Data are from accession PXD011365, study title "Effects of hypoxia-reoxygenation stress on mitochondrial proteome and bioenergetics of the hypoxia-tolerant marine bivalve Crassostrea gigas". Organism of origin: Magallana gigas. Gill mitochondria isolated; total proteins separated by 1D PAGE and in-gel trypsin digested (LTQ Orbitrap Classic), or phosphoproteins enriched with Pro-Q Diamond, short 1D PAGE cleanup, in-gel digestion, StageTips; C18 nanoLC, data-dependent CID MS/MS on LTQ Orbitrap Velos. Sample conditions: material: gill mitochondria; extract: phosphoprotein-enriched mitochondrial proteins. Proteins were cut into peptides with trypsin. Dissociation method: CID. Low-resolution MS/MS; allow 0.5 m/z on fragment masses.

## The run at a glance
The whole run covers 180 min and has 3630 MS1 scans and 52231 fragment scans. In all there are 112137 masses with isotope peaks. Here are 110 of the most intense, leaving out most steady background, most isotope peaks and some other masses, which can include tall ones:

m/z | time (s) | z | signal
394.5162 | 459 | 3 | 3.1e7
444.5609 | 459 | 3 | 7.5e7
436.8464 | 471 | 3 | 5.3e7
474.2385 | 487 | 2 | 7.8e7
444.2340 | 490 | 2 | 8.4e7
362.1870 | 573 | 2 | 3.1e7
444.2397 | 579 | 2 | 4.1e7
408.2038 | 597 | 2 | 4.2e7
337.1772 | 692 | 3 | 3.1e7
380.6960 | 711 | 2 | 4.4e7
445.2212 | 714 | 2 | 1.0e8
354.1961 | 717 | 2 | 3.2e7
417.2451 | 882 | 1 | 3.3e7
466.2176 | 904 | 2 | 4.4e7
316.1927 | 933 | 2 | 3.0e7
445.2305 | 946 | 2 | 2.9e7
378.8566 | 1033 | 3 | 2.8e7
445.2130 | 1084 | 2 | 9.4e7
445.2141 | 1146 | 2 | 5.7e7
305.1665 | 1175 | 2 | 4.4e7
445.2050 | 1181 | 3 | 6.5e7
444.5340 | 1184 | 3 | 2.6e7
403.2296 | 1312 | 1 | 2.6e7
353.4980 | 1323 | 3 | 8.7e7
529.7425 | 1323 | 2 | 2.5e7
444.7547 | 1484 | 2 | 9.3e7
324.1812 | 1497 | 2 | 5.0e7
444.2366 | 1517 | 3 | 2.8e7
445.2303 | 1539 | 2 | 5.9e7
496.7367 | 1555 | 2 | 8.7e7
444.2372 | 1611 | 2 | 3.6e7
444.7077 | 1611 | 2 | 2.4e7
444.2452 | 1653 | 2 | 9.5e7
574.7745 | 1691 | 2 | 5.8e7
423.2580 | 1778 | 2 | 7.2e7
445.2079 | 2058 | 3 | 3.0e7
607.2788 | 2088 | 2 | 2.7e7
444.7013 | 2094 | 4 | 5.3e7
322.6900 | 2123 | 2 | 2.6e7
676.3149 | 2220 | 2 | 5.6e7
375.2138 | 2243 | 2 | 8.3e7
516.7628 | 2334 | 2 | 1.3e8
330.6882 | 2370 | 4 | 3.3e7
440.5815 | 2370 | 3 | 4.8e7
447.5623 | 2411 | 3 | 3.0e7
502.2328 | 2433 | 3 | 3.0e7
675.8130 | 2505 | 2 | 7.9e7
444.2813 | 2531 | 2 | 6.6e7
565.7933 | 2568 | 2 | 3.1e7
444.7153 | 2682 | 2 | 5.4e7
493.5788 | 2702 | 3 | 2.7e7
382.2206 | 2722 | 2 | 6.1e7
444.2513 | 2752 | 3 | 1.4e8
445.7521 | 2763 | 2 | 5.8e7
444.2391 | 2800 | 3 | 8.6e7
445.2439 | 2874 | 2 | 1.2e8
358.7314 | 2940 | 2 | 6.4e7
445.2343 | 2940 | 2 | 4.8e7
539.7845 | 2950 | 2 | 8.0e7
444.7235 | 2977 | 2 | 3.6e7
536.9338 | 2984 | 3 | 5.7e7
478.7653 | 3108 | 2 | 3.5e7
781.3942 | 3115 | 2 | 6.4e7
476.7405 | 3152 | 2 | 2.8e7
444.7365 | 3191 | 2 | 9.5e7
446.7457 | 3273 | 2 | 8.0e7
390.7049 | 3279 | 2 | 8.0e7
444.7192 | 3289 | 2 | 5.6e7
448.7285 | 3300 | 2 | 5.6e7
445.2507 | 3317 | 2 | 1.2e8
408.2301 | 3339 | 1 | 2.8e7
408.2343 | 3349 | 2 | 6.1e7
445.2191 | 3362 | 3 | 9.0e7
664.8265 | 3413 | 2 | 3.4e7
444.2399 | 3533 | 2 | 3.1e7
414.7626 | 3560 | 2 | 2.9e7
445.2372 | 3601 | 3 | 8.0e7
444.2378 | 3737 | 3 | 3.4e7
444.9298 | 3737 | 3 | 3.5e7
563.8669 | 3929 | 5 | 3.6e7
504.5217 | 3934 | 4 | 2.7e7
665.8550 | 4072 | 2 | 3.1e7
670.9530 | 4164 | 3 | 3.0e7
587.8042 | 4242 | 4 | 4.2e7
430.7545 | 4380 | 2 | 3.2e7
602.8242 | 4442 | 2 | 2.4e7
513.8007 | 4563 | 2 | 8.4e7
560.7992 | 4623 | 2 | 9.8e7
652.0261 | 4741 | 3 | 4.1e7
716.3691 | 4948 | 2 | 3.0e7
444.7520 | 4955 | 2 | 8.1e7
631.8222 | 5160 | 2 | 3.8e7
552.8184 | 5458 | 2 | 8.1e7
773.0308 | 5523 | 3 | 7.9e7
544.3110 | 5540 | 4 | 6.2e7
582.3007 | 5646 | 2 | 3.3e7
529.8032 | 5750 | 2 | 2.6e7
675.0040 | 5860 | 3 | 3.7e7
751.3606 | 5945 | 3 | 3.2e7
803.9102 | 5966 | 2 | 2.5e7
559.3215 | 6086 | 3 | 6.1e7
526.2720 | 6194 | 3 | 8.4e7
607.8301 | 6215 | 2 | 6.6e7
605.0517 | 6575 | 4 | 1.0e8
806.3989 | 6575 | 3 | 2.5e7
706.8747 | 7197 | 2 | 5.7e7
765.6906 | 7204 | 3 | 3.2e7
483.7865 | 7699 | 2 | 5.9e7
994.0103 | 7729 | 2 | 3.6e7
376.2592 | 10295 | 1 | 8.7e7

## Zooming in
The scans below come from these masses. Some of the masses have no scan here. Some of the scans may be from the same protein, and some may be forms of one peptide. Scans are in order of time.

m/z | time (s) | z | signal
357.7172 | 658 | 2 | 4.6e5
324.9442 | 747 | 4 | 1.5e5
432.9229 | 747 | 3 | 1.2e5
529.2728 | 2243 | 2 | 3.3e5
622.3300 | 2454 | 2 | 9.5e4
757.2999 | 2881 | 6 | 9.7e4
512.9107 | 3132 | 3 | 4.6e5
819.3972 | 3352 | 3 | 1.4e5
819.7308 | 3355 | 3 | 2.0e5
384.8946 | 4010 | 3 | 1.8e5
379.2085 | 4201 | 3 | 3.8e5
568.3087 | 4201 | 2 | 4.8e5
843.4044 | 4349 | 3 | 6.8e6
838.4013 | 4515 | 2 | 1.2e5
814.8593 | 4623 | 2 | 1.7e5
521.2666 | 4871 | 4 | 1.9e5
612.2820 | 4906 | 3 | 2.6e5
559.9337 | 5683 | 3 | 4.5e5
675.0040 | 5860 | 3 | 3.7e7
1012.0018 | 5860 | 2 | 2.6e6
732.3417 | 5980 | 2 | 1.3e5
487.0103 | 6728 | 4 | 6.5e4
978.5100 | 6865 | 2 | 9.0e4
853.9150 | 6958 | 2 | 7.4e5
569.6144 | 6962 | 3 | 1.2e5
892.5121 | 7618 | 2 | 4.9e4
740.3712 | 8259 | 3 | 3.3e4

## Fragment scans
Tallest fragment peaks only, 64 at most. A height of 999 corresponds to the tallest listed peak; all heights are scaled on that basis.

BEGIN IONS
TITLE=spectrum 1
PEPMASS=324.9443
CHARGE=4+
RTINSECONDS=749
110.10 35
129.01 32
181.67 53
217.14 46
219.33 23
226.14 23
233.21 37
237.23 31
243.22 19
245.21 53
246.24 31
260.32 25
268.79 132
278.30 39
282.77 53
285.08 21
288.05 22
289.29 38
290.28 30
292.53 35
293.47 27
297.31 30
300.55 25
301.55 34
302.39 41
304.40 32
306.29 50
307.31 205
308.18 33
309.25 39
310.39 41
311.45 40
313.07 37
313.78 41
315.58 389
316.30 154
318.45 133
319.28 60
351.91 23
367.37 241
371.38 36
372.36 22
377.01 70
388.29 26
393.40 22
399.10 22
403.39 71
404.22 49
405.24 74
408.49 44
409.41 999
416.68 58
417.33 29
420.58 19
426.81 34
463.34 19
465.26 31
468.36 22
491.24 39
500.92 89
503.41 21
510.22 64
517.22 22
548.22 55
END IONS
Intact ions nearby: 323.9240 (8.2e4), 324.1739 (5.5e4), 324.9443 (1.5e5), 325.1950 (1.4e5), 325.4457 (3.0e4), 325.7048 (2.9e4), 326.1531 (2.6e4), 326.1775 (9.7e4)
Labelled peaks: y4 (491.24) | y6(2+) (367.37) | y9(2+) (500.92) | y11(3+) (409.41) | b5 (465.26)
Hits:
  APKPAVLEESKK, probability 99%
Protein: p2X purinoceptor 4 (CGI_10023247, K1QUL6, Magallana gigas)

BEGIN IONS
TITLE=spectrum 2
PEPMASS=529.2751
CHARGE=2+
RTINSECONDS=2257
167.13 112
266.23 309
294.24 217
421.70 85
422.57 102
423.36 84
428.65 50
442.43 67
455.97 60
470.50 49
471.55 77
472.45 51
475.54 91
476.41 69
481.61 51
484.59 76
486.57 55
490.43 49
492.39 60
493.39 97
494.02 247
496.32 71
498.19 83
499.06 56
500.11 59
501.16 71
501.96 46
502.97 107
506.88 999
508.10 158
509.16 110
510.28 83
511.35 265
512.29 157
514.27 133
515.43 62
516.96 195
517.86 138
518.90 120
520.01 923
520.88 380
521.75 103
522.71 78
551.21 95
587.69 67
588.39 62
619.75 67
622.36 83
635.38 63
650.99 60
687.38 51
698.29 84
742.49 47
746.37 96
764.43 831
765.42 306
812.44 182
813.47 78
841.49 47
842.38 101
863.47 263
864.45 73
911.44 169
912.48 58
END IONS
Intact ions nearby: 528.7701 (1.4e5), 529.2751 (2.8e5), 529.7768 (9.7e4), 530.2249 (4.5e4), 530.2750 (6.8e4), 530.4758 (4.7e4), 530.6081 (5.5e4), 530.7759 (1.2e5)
Labelled peaks: no assignments
Hits: not identified

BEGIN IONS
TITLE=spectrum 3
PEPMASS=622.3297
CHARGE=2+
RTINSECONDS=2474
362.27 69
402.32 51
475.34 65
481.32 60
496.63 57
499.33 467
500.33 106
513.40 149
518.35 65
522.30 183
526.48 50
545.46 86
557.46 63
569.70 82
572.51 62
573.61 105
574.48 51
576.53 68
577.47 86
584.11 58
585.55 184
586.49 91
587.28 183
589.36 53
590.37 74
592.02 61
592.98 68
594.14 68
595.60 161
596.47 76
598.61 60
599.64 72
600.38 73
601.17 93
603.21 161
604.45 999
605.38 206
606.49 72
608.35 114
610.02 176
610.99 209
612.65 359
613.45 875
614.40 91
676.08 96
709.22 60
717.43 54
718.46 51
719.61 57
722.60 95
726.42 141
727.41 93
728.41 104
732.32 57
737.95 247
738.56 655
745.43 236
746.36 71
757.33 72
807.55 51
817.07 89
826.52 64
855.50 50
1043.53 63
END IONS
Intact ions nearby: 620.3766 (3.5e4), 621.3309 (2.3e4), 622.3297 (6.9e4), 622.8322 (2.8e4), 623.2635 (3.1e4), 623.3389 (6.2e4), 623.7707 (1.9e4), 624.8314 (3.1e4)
Labelled peaks: y4 (402.32) | y5 (499.33) | y7 (726.42) | y8 (855.50) | y10 (1043.53) | y10(2+) (522.30) | b5 (518.35) | b7 (745.43) | y5-H2O (481.32) | b7-NH3 (728.41) | a7 (717.43) | b7+i (746.36)
Hits:
  VTTSELNPPGTK, probability 99%
Protein: non-specific serine/threonine protein kinase (A0A8W8IFC9, Magallana gigas)

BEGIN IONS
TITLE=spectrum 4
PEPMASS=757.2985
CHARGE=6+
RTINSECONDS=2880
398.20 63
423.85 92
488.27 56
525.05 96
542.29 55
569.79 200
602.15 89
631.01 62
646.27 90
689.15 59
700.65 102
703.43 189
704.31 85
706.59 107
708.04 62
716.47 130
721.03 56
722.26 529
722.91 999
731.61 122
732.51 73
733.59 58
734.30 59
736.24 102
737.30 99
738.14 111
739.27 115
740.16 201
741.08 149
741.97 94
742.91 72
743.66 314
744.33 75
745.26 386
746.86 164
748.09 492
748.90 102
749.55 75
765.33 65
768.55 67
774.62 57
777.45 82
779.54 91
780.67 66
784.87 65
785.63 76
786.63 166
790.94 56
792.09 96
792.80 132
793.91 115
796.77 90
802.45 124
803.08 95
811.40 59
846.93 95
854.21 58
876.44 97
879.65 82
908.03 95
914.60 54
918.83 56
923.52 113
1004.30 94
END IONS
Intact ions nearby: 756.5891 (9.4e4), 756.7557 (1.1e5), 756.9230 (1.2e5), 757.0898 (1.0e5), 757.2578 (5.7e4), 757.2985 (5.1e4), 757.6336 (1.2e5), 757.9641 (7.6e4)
Labelled peaks: no assignments
Hits: no confident match

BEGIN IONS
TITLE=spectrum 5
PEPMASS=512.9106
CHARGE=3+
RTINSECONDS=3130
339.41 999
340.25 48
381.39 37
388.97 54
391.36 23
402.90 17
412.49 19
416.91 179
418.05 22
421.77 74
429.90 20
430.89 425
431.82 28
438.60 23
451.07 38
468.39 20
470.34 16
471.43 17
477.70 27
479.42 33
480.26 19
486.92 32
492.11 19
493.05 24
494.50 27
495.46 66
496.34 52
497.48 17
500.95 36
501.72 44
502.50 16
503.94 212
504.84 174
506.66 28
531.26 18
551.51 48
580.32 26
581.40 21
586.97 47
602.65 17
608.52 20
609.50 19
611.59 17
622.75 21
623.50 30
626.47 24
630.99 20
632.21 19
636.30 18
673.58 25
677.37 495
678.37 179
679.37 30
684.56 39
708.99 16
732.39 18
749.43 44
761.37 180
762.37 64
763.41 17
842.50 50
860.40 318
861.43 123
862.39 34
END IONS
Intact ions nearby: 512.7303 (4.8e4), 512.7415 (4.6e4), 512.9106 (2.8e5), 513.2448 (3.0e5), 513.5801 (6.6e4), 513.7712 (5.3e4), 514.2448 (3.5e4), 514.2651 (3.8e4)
Labelled peaks: y4 (580.32) | y5 (677.37) | y5(2+) (339.41) | b7 (761.37) | b8 (860.40) | b8(2+) (430.89) | y5+i (678.37) | b7+i (762.37) | b8+i (861.43)
Hits:
  KSEASEEVPEEFR, probability 99%
Protein: Selenoprotein F/M domain-containing protein (A0A8W8JX33, Magallana gigas)

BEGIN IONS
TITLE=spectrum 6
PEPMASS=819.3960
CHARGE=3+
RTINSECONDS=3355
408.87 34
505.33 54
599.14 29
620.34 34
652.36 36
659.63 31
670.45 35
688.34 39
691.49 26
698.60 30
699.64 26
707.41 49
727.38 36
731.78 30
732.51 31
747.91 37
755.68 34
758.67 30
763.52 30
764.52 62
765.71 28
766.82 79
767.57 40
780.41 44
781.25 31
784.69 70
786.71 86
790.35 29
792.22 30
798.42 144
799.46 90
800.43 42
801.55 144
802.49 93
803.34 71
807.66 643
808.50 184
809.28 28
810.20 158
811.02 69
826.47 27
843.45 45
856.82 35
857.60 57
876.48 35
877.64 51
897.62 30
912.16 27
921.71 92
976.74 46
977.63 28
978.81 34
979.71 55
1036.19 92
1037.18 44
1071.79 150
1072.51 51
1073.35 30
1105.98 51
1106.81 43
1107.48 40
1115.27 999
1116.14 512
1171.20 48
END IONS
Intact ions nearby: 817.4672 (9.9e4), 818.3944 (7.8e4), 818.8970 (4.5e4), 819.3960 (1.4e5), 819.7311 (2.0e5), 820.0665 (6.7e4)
Labelled peaks: y4 (505.33) | y5 (620.34) | y14(2+) (807.66) | y16(2+) (921.71) | y18(2+) (1036.19) | y19(2+) (1071.79) | y20(2+) (1115.27) | y21(3+) (786.71) | b8 (843.45) | y7-H2O or y14-H2O(2+) (798.42)
Hits:
  VQSANDEVPSQKDEIPVDTEQK, probability 99%
Protein: ADP-ribosylhydrolase ARH1 (A0A8W8LVP1, Magallana gigas)

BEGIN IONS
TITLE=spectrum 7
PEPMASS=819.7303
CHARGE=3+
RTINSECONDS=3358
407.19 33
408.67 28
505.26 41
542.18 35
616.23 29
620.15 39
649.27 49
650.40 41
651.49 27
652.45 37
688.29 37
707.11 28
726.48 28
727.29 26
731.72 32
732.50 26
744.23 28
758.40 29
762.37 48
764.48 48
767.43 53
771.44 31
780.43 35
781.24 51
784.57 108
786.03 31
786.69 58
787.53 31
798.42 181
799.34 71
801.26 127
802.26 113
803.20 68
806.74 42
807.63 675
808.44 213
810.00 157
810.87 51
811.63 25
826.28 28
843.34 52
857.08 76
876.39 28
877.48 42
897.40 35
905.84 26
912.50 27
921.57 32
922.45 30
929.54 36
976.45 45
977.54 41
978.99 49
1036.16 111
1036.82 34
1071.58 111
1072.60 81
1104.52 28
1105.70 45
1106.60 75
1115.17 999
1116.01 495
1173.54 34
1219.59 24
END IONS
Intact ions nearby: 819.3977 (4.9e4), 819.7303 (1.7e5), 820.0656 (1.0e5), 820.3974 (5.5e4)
Labelled peaks: y4 (505.26) | y5 (620.15) | y8 (929.54) | y10 (1173.54) | y14(2+) (807.63) | y15(2+) (857.08) | y16(2+) (921.57) | y17(2+) (978.99) | y18(2+) (1036.16) | y19(2+) (1071.58) | y20(2+) (1115.17) | b7 (744.23) | b8 (843.34) | b14(2+) (764.48) | y7-H2O or y14-H2O(2+) (798.42)
Hits:
  VQSANDEVPSQKDEIPVDTEQK as its M+1 isotope, probability 99%
Protein: ADP-ribosylhydrolase ARH1 (A0A8W8LVP1, Magallana gigas)

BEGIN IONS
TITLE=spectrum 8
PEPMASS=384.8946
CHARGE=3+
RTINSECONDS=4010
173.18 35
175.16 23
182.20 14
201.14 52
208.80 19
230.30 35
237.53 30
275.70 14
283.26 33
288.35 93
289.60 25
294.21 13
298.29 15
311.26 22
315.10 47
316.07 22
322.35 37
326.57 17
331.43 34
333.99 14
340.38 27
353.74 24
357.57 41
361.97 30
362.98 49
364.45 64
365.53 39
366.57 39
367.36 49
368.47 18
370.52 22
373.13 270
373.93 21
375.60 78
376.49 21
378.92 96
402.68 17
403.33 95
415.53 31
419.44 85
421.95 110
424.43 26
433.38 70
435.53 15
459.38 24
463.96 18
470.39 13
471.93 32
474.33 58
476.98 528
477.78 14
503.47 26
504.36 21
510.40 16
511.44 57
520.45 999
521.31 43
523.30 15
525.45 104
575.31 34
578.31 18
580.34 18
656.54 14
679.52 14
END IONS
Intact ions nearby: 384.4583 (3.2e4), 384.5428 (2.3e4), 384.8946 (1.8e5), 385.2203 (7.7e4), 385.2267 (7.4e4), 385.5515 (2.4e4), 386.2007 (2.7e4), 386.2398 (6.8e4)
Labelled peaks: y1 (175.16) | y3 (403.33) | y4 (474.33) | y5 (575.31) | y9(2+) (520.45) | b3 (364.45) | y2 or y5(2+) (288.35) | precursor-H2O(3+) (378.92)
Hits:
  LLHLTTADLR, probability 99%
Protein: UDENN domain-containing protein (A0A8W8MHB2, Magallana gigas)

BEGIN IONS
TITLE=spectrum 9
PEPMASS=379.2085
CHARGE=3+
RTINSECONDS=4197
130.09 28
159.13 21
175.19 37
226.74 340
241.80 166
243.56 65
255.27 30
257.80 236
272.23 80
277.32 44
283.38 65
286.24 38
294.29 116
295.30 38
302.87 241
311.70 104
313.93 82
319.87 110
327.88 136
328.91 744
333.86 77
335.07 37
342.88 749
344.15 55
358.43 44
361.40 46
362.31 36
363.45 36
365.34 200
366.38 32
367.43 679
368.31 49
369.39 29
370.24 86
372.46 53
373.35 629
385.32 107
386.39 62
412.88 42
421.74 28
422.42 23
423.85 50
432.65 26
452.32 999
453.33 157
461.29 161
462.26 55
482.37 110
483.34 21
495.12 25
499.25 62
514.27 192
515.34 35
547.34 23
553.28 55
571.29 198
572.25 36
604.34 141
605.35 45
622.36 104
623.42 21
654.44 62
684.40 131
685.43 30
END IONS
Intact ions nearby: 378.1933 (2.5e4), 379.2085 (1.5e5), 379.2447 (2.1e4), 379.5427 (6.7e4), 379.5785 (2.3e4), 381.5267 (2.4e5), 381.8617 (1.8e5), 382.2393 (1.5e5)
Labelled peaks: y2 (294.29) | y3 (365.34) | y4 (452.32) | y4(2+) (226.74) | y6 (622.36) | y6(2+) (311.70) | b2 (272.23) | b3 (385.32) | b4 (514.27) | b4(2+) (257.80) | b5 (571.29) | b5(2+) (286.24) | b6 (684.40) | b6(2+) (342.88) | b8(2+) (421.74) | y1-NH3 (130.09) | y6-H2O (604.34) | y6-H2O(2+) (302.87) | b5-H2O (553.28) | precursor-H2O(3+) (373.35) | y3+i (366.38) | y4+i (453.33) | b4+i (515.34) | b5+i (572.25) | y6+i (623.42) | b6+i (685.43)
Hits:
  DRLEGLSAFK, probability 99%
Protein: Methylglutaconyl-CoA hydratase, mitochondrial (A0A8W8M0Q4, Magallana gigas)

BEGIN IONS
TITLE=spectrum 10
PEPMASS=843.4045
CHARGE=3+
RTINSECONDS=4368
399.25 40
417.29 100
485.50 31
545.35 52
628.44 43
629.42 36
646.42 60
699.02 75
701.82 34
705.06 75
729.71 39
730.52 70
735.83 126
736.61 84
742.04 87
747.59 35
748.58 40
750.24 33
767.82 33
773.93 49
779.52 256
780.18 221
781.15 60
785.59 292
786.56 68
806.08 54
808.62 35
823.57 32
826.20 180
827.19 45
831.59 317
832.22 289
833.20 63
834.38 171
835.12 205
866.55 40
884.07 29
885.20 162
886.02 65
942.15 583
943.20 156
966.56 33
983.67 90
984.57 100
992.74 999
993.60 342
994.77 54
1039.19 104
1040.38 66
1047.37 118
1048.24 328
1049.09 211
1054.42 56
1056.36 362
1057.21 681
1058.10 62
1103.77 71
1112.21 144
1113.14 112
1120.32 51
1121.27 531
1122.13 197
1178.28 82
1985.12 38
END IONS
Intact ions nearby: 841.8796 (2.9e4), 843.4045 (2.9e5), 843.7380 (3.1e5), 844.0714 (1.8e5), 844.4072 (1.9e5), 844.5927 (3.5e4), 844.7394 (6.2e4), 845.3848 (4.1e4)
Labelled peaks: y13(2+) (806.08) | y14(2+) (834.38) | y15(2+) (885.20) | y16(2+) (942.15) | y17(2+) (992.74) | y18(2+) (1056.36) | y19(2+) (1121.27) | y20(3+) (785.59) | b4 (417.29) | b5 (545.35) | y17-H2O(2+) (983.67) | y18-H2O(2+) (1047.37) | y19-H2O(2+) (1112.21) | y20-H2O(3+) (779.52) | b4-H2O (399.25)
Hits:
  SSLEQTNTGGVYEIC(+71.04)C(+57.02)TEKPLK, probability 35%
Protein: NIPSNAP domain-containing protein (A0A8W8MUR6, Magallana gigas), if the peptide is right

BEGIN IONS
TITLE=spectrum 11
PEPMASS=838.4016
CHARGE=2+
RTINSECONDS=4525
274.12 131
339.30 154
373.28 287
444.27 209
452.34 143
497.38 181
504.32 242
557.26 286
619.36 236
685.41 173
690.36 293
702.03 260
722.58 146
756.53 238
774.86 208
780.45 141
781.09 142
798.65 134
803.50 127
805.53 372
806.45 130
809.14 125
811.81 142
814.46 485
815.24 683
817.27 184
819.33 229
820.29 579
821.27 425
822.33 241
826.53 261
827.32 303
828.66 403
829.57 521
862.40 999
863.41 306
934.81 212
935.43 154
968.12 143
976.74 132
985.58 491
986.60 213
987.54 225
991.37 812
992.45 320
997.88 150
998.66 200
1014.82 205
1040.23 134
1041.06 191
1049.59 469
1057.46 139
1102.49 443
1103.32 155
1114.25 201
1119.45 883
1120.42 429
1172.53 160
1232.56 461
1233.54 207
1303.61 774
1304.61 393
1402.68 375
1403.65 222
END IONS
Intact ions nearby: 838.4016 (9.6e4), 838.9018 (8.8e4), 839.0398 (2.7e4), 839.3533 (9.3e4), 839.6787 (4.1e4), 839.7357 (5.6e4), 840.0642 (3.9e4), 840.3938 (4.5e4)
Labelled peaks: y4 (504.32) | y5 (619.36) | y6 (690.36) | y7 (805.53) | y8 (862.40) | y9 (991.37) | y10 (1119.45) | y11 (1232.56) | y12 (1303.61) | y13 (1402.68) | y13(2+) (702.03) | b2 (274.12) | b3 (373.28) | b4 (444.27) | b5 (557.26) | b6 (685.41) | b7 (814.46) | b10 (1057.46) | b11 (1172.53) | precursor-H2O(2+) (829.57) | y7+i (806.45) | y8+i (863.41) | y9+i (992.45) | y10+i (1120.42) | y11+i (1233.54) | y12+i (1304.61) | y13+i (1403.65)
Hits:
  C(+71.04)VVALQEGDADTLDR, probability 75%
Protein: Catenin alpha-2 (CGI_10024442, K1QV87, Magallana gigas), if the peptide is right

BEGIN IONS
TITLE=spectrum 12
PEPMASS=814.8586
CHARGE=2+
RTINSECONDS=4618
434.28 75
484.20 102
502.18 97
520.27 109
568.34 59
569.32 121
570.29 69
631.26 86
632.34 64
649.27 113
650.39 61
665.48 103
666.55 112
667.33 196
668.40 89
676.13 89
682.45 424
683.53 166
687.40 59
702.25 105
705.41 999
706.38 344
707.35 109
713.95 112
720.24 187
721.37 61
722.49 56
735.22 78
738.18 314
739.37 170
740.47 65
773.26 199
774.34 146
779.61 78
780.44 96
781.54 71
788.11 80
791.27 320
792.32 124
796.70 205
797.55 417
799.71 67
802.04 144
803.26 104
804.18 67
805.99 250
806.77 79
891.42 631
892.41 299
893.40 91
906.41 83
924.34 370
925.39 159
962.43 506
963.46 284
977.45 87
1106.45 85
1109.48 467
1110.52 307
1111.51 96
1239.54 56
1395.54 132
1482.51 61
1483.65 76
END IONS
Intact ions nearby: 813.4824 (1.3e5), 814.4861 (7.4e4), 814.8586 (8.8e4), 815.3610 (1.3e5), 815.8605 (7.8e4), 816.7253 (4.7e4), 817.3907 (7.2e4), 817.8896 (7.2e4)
Labelled peaks: y4 (434.28) | y6 (705.41) | y8 (891.42) | y9 (962.43) | y10 (1109.48) | y13(2+) (713.95) | b5 (520.27) | b6 (667.33) | b7 (738.18) | b9 (924.34) | b13 (1395.54) | b14 (1482.51) | y6-H2O (687.40) | b5-H2O (502.18) | b6-H2O (649.27) | b7-H2O (720.24) | b8-H2O (791.27) | b9-H2O (906.41) | precursor-H2O(2+) (805.99) | b6-H2O+i (650.39) | b6+i (668.40) | y6+i (706.38) | b7-H2O+i (721.37) | b7+i (739.37) | b8-H2O+i (792.32) | y8+i (892.41) | b9+i (925.39) | y9+i (963.46) | y10+i (1110.52)
Hits:
  DSSTEFAADPC(+71.04)SLSK, probability 70%
Protein: Catenin alpha-2 (CGI_10024442, K1QV87, Magallana gigas), if the peptide is right

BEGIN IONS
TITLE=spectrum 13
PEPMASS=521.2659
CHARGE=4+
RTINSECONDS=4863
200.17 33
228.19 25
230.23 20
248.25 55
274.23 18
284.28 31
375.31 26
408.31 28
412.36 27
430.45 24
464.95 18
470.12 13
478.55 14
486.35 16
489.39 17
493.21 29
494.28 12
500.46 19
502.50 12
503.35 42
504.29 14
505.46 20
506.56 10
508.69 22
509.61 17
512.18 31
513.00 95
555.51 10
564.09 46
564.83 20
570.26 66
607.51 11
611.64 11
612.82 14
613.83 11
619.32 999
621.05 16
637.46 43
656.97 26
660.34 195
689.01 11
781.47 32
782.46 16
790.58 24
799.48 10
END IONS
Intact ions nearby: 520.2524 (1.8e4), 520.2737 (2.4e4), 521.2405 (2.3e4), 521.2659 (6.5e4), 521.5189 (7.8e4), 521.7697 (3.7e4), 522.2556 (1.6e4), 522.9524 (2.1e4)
Labelled peaks: y3 (375.31) | y5 (619.32) | b3(2+) (200.17) | b4 (512.18) | b8(2+) (513.00) | y2-H2O (228.19)
Hits:
  ERIITHFKPEPDDEEKV, probability 75%

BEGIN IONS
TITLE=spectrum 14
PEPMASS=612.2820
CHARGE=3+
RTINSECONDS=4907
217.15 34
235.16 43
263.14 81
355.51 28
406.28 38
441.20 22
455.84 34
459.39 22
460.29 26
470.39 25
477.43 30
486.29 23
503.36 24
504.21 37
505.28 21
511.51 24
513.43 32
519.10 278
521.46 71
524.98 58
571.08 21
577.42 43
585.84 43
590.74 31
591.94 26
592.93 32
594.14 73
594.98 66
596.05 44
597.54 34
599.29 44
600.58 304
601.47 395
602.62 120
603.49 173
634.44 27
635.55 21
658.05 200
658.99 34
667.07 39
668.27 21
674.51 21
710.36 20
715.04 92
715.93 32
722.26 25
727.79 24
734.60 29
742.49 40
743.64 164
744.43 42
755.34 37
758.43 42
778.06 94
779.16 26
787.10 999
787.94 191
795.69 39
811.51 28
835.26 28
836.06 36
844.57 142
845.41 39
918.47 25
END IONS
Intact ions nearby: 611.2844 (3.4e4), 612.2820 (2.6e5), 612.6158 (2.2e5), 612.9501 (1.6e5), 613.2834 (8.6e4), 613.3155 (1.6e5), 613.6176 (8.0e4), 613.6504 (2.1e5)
Labelled peaks: y4 (459.39) | y7 (710.36) | y8 (811.51) | y8(2+) (406.28) | y11(2+) (601.47) | y12(2+) (658.05) | y13(2+) (715.04) | y14(2+) (743.64) | y15(2+) (787.10) | y16(2+) (844.57) | b2 (263.14) | b6 (634.44) | y15-H2O(2+) (778.06) | y15-H2O(3+) (519.10) | a2 (235.16)
Hits:
  FDSGNLC(+57.02)MVTGGHNLGR, probability 99%
Protein: 40S ribosomal protein S4 (A0A8W8JCH0, Magallana gigas)

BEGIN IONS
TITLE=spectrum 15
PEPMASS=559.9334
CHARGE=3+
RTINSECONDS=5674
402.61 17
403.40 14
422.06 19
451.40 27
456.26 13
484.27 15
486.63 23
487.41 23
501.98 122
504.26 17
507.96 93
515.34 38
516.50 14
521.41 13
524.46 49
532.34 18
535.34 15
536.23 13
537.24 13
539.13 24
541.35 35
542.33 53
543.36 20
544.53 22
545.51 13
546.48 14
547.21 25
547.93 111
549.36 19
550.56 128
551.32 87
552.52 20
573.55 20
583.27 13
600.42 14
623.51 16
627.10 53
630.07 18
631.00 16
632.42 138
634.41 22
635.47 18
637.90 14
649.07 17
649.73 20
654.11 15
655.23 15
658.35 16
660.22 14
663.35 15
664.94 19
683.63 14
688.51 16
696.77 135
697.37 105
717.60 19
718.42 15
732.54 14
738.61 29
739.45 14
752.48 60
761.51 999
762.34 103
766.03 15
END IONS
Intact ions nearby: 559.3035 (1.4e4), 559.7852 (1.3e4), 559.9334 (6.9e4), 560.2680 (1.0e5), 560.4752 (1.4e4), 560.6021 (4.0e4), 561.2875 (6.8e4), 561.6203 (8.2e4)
Labelled peaks: y9(2+) (515.34) | y11(2+) (632.42) | y12(2+) (696.77) | y13(2+) (761.51) | y13(3+) (507.96) | b10(2+) (547.93)
Hits:
  GVEEYAQVFADHANK, probability 99%
Protein: Catenin alpha-2 (CGI_10024442, K1QV87, Magallana gigas)

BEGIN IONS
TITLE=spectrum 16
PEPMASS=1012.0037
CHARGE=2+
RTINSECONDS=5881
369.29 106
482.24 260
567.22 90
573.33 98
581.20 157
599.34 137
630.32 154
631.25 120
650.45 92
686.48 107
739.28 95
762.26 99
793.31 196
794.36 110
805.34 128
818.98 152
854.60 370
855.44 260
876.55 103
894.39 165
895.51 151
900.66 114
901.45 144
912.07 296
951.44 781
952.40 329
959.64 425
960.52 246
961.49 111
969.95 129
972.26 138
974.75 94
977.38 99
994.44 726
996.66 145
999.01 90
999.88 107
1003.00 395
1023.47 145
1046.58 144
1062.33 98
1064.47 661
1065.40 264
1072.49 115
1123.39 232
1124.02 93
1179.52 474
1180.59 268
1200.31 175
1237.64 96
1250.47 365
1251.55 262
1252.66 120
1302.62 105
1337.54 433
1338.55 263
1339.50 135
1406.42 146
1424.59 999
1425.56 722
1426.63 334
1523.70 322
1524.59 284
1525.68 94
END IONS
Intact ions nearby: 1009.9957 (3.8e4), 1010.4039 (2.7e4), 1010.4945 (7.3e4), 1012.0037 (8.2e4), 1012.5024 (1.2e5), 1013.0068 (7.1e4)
Labelled peaks: y5 (573.33) | y6 (630.32) | y7 (793.31) | y8 (894.39) | y9 (951.44) | y10 (1064.47) | y11 (1179.52) | y12 (1250.47) | y13 (1337.54) | y14 (1424.59) | y15 (1523.70) | y15(2+) (762.26) | y16(2+) (818.98) | y17(2+) (854.60) | y18(2+) (912.07) | b6 (599.34) | b11 (1072.49) | b5-H2O (482.24) | b6-H2O or y11-H2O(2+) (581.20) | precursor-H2O(2+) (1003.00) | y7+i (794.36) | y9+i (952.40) | y10+i (1065.40) | y11+i (1180.59) | y12+i (1251.55) | y13+i (1338.55) | y14+i (1425.56) | y15+i (1524.59)
Hits:
  SLDALVSSADLGTYGTHSTK, probability 99%
Protein: NIPSNAP domain-containing protein (A0A8W8MUR6, Magallana gigas)

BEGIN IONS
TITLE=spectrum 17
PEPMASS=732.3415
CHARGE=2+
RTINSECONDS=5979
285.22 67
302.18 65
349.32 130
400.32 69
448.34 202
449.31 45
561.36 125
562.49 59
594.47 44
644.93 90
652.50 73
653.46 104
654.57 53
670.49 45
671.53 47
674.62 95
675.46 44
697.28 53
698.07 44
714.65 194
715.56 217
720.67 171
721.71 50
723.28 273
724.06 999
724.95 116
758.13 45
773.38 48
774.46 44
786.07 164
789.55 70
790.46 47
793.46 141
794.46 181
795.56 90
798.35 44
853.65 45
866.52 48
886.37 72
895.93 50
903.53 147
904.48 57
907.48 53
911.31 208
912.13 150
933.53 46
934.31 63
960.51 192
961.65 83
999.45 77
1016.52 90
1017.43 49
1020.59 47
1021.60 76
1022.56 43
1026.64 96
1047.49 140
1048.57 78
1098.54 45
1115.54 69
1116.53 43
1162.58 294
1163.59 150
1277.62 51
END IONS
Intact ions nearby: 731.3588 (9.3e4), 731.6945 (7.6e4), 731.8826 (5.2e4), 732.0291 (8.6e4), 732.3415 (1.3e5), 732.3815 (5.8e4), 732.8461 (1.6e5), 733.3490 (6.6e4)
Labelled peaks: y3 (349.32) | y4 (448.34) | y6 (674.62) | y7 (789.55) | y9 (960.51) | y10 (1047.49) | y11 (1162.58) | y12 (1277.62) | b2 (302.18) | b9 (1016.52) | b10 (1115.54) | b7-NH3 (773.38) | b8-NH3 (886.37) | b9-NH3 (999.45) | b10-NH3 (1098.54) | y5 or b5 (561.36) | y8 or b8 (903.53) | precursor-H2O(2+) (723.28) | y4+i (449.31) | y9+i (961.65) | b9+i (1017.43) | y10+i (1048.57) | b10+i (1116.53) | y11+i (1163.59)
Hits:
  WDDSGNDIIVMAK, probability 90%
Protein: Catenin alpha-2 (CGI_10024442, K1QV87, Magallana gigas)

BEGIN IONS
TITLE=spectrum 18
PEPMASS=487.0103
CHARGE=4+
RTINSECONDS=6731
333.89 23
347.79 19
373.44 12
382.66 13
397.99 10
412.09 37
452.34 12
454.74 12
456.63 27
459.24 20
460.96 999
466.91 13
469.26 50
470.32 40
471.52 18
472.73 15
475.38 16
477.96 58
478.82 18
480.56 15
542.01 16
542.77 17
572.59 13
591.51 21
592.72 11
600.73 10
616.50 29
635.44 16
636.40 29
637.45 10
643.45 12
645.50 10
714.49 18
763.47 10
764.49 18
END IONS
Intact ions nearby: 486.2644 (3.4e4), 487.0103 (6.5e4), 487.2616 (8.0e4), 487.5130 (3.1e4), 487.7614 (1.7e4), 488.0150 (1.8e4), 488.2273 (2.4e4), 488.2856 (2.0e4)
Labelled peaks: no assignments
Hits: none found

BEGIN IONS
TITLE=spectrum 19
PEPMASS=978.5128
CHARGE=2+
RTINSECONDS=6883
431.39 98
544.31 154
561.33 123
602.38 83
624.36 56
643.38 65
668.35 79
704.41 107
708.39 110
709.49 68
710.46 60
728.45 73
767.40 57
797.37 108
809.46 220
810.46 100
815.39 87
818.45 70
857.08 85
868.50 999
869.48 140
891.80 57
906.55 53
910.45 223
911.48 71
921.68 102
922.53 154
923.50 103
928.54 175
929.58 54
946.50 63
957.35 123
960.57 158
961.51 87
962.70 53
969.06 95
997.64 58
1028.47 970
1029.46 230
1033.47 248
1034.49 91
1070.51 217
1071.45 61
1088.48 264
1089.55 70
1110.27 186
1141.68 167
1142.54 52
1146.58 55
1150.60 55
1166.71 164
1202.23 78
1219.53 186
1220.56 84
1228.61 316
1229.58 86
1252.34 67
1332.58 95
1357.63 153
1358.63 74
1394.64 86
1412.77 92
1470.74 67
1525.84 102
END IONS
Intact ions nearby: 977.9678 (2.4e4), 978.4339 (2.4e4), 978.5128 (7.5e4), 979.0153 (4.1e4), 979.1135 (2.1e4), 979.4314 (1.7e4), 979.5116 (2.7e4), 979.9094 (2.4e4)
Labelled peaks: y5 (544.31) | y6 (643.38) | y8 (868.50) | y9 (1028.47) | y10 (1141.68) | y11 (1228.61) | y12 (1357.63) | y13 (1470.74) | b7 (728.45) | b8 (815.39) | b9 (928.54) | b10 (1088.48) | b13 (1412.77) | b14 (1525.84) | b8-H2O (797.37) | b9-H2O (910.45) | b10-H2O (1070.51) | b13-H2O (1394.64) | y8+i (869.48) | b9+i (929.58) | y9+i (1029.46) | b10-H2O+i (1071.45) | b10+i (1089.55) | y10+i (1142.54) | y11+i (1229.58) | y12+i (1358.63)
Hits:
  LTAAELESLC(+57.02)PQVINAAR, probability 99%
Protein: Catenin alpha-2 (CGI_10024442, K1QV87, Magallana gigas)

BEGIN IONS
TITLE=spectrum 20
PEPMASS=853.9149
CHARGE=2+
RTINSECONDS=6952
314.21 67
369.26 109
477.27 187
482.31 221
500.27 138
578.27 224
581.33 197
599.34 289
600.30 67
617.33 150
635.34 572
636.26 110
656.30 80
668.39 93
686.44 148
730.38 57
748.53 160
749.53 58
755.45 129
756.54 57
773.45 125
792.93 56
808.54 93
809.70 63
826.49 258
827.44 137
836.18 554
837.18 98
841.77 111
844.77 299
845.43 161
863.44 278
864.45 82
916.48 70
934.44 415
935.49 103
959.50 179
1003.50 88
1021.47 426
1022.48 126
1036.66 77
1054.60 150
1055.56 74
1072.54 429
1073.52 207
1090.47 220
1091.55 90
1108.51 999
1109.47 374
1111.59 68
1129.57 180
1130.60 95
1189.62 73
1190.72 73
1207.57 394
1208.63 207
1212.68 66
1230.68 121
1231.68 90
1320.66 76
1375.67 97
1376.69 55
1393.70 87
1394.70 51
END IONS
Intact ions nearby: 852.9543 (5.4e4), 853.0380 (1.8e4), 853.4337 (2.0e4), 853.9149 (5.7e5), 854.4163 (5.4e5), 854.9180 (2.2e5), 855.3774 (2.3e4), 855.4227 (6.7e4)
Against scan 16, the neutral mass is about 316.18 Da lighter. The peaks in common include scan 16's b6 and b11. Shifted by that mass: that scan's y6 to 314.21 (y3 here), y7 to 477.27 (y4 here), y8 to 578.27 (y5 here), y9 to 635.34 (y6 here), y11 to 863.44 (y8 here).
Labelled peaks: y3 (314.21) | y4 (477.27) | y5 (578.27) | y6 (635.34) | y8 (863.44) | y9 (934.44) | y10 (1021.47) | y11 (1108.51) | y12 (1207.57) | y13 (1320.66) | b5 (500.27) | b6 (599.34) | b7 (686.44) | b8 (773.45) | b10 (959.50) | b11 (1072.54) | b12 (1129.57) | b13 (1230.68) | b14 (1393.70) | y6-H2O (617.33) | y7-H2O (730.38) | y9-H2O (916.48) | y10-H2O (1003.50) | y11-H2O (1090.47) | y12-H2O (1189.62) | b4-H2O (369.26) | b5-H2O (482.31) | b6-H2O (581.33) | b7-H2O (668.39) | b8-H2O (755.45) | b9-H2O (826.49) | b11-H2O (1054.60) | b12-H2O (1111.59) | b13-H2O (1212.68) | b14-H2O (1375.67) | precursor-H2O(2+) (844.77) | b6+i (600.30) | y6+i (636.26) | b8-H2O+i (756.54) | b9-H2O+i (827.44) | y8+i (864.45) | y9+i (935.49) | y10+i (1022.48) | b11+i (1073.52) | y11-H2O+i (1091.55) | y11+i (1109.47) | b12+i (1130.60) | y12+i (1208.63) | b13+i (1231.68) | b14+i (1394.70)
Hits:
  SLDALVSSADLGTYGTH, probability 99%
Protein: NIPSNAP domain-containing protein (A0A8W8MUR6, Magallana gigas)

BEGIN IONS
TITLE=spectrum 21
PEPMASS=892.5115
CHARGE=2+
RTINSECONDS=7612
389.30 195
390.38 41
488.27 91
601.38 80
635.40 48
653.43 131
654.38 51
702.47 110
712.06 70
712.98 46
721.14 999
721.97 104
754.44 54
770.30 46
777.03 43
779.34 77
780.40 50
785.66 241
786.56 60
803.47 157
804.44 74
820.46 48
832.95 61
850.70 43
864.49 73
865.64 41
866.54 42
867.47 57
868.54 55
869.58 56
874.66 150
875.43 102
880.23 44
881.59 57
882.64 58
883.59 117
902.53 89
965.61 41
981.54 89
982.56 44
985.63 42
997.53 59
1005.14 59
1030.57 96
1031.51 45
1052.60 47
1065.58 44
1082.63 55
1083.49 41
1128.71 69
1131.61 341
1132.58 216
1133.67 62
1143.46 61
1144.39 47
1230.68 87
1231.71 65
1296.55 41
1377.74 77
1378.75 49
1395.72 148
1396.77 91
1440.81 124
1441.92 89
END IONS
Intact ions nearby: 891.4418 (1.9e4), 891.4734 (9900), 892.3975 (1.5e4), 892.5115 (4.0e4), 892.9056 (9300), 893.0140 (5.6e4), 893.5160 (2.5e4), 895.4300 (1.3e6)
Labelled peaks: y3 (389.30) | y4 (488.27) | y5 (601.38) | y6 (702.47) | y7 (803.47) | y8 (902.53) | y9 (1030.57) | y10 (1131.61) | y11 (1230.68) | y13 (1440.81) | y13(2+) (721.14) | y14(2+) (785.66) | b6 (653.43) | b7 (754.44) | b9 (981.54) | b10 (1082.63) | b13 (1395.72) | b6-H2O (635.40) | b8-H2O (864.49) | b10-NH3 (1065.58) | b13-H2O (1377.74) | precursor-H2O(2+) (883.59) | y3+i (390.38) | b6+i (654.38) | y7+i (804.44) | b8-H2O+i (865.64) | b9+i (982.56) | y9+i (1031.51) | b10+i (1083.49) | y10+i (1132.58) | y11+i (1231.71) | b13+i (1396.77) | y13+i (1441.92)
Hits:
  TLEPLVTQVTTLVNQK, probability 99%
Protein: Catenin alpha-2 (CGI_10024442, K1QV87, Magallana gigas)

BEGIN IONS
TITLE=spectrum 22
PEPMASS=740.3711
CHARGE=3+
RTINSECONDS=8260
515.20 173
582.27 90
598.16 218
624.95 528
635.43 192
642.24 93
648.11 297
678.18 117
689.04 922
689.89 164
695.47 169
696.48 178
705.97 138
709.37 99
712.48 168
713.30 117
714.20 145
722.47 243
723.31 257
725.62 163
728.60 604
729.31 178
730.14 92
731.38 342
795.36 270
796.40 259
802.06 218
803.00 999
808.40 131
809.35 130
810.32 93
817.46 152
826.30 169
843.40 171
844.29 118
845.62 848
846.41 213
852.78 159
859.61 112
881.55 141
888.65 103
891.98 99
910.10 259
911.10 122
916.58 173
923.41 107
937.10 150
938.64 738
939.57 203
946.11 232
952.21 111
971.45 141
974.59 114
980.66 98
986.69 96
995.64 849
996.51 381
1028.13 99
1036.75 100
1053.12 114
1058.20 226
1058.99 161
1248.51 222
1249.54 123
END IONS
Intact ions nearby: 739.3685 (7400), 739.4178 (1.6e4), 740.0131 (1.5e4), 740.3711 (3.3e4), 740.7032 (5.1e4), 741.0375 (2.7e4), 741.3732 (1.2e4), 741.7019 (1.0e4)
Labelled peaks: y5 (648.11) | y6 (795.36) | y7 (923.41) | y10 (1248.51) | y10(2+) (624.95) | y11(2+) (689.04) | y13(2+) (802.06) | y14(2+) (845.62) | y15(2+) (910.10) | y16(2+) (938.64) | y17(2+) (995.64) | y18(2+) (1053.12) | b8 (843.40) | b17(2+) (980.66) | b8-NH3 (826.30) | b9 or b17-H2O(2+) (971.45) | b8+i (844.29) | y10+i (1249.54)
Hits:
  NDNGESLLKPDIQFSDWIK, probability 99%
Protein: Decaprenyl-diphosphate synthase subunit 2 (A0A8W8J4Z1, Magallana gigas)

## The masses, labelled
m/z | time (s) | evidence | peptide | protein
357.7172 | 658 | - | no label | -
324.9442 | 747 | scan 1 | APKPAVLEESKK | p2X purinoceptor 4 (K1QUL6)
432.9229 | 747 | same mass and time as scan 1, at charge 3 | APKPAVLEESKK | p2X purinoceptor 4 (K1QUL6)
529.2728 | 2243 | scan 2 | no label | -
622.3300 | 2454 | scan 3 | VTTSELNPPGTK | non-specific serine/threonine protein kinase (A0A8W8IFC9)
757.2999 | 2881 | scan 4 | no label | -
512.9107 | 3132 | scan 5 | KSEASEEVPEEFR | Selenoprotein F/M domain-containing protein (A0A8W8JX33)
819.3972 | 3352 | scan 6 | VQSANDEVPSQKDEIPVDTEQK | ADP-ribosylhydrolase ARH1 (A0A8W8LVP1)
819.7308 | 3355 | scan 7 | VQSANDEVPSQKDEIPVDTEQK as its M+1 isotope | ADP-ribosylhydrolase ARH1 (A0A8W8LVP1)
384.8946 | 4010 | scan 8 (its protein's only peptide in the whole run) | LLHLTTADLR | UDENN domain-containing protein (A0A8W8MHB2) (rests on one peptide)
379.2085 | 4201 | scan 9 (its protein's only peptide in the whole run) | DRLEGLSAFK | Methylglutaconyl-CoA hydratase, mitochondrial (A0A8W8M0Q4) (rests on one peptide)
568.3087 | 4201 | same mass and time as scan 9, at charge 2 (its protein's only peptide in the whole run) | DRLEGLSAFK | Methylglutaconyl-CoA hydratase, mitochondrial (A0A8W8M0Q4) (rests on one peptide)
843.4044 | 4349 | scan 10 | SSLEQTNTGGVYEIC(+71.04)C(+57.02)TEKPLK (only a guess) | NIPSNAP domain-containing protein (A0A8W8MUR6), if the peptide is right
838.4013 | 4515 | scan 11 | C(+71.04)VVALQEGDADTLDR (uncertain) | Catenin alpha-2 (K1QV87), if the peptide is right
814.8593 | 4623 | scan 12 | DSSTEFAADPC(+71.04)SLSK (uncertain) | Catenin alpha-2 (K1QV87), if the peptide is right
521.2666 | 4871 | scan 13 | ERIITHFKPEPDDEEKV (uncertain) | -
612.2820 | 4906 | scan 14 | FDSGNLC(+57.02)MVTGGHNLGR | 40S ribosomal protein S4 (A0A8W8JCH0)
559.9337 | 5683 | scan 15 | GVEEYAQVFADHANK | Catenin alpha-2 (K1QV87)
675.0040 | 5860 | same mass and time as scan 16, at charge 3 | SLDALVSSADLGTYGTHSTK | NIPSNAP domain-containing protein (A0A8W8MUR6)
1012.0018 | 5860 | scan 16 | SLDALVSSADLGTYGTHSTK | NIPSNAP domain-containing protein (A0A8W8MUR6)
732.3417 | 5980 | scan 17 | WDDSGNDIIVMAK | Catenin alpha-2 (K1QV87)
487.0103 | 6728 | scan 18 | no label | -
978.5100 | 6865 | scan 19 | LTAAELESLC(+57.02)PQVINAAR | Catenin alpha-2 (K1QV87)
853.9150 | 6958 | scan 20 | SLDALVSSADLGTYGTH | NIPSNAP domain-containing protein (A0A8W8MUR6)
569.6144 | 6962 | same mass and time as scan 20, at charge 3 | SLDALVSSADLGTYGTH | NIPSNAP domain-containing protein (A0A8W8MUR6)
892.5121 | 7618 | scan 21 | TLEPLVTQVTTLVNQK | Catenin alpha-2 (K1QV87)
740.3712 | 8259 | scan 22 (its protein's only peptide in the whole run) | NDNGESLLKPDIQFSDWIK | Decaprenyl-diphosphate synthase subunit 2 (A0A8W8J4Z1) (rests on one peptide)

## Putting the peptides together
- Scans 15, 17, 19 and 21: 4 peptides of Catenin alpha-2 (CGI_10024442, K1QV87, Magallana gigas). These scans cover residues 30-45, 413-427, 450-467 and 701-713 of its 945 residues. Scans 11 and 12 may belong here too.
- Scans 16 and 20: 2 peptides of NIPSNAP domain-containing protein (A0A8W8MUR6, Magallana gigas). These scans cover residues 184-203 of its 216 residues. Scan 10 may belong here too.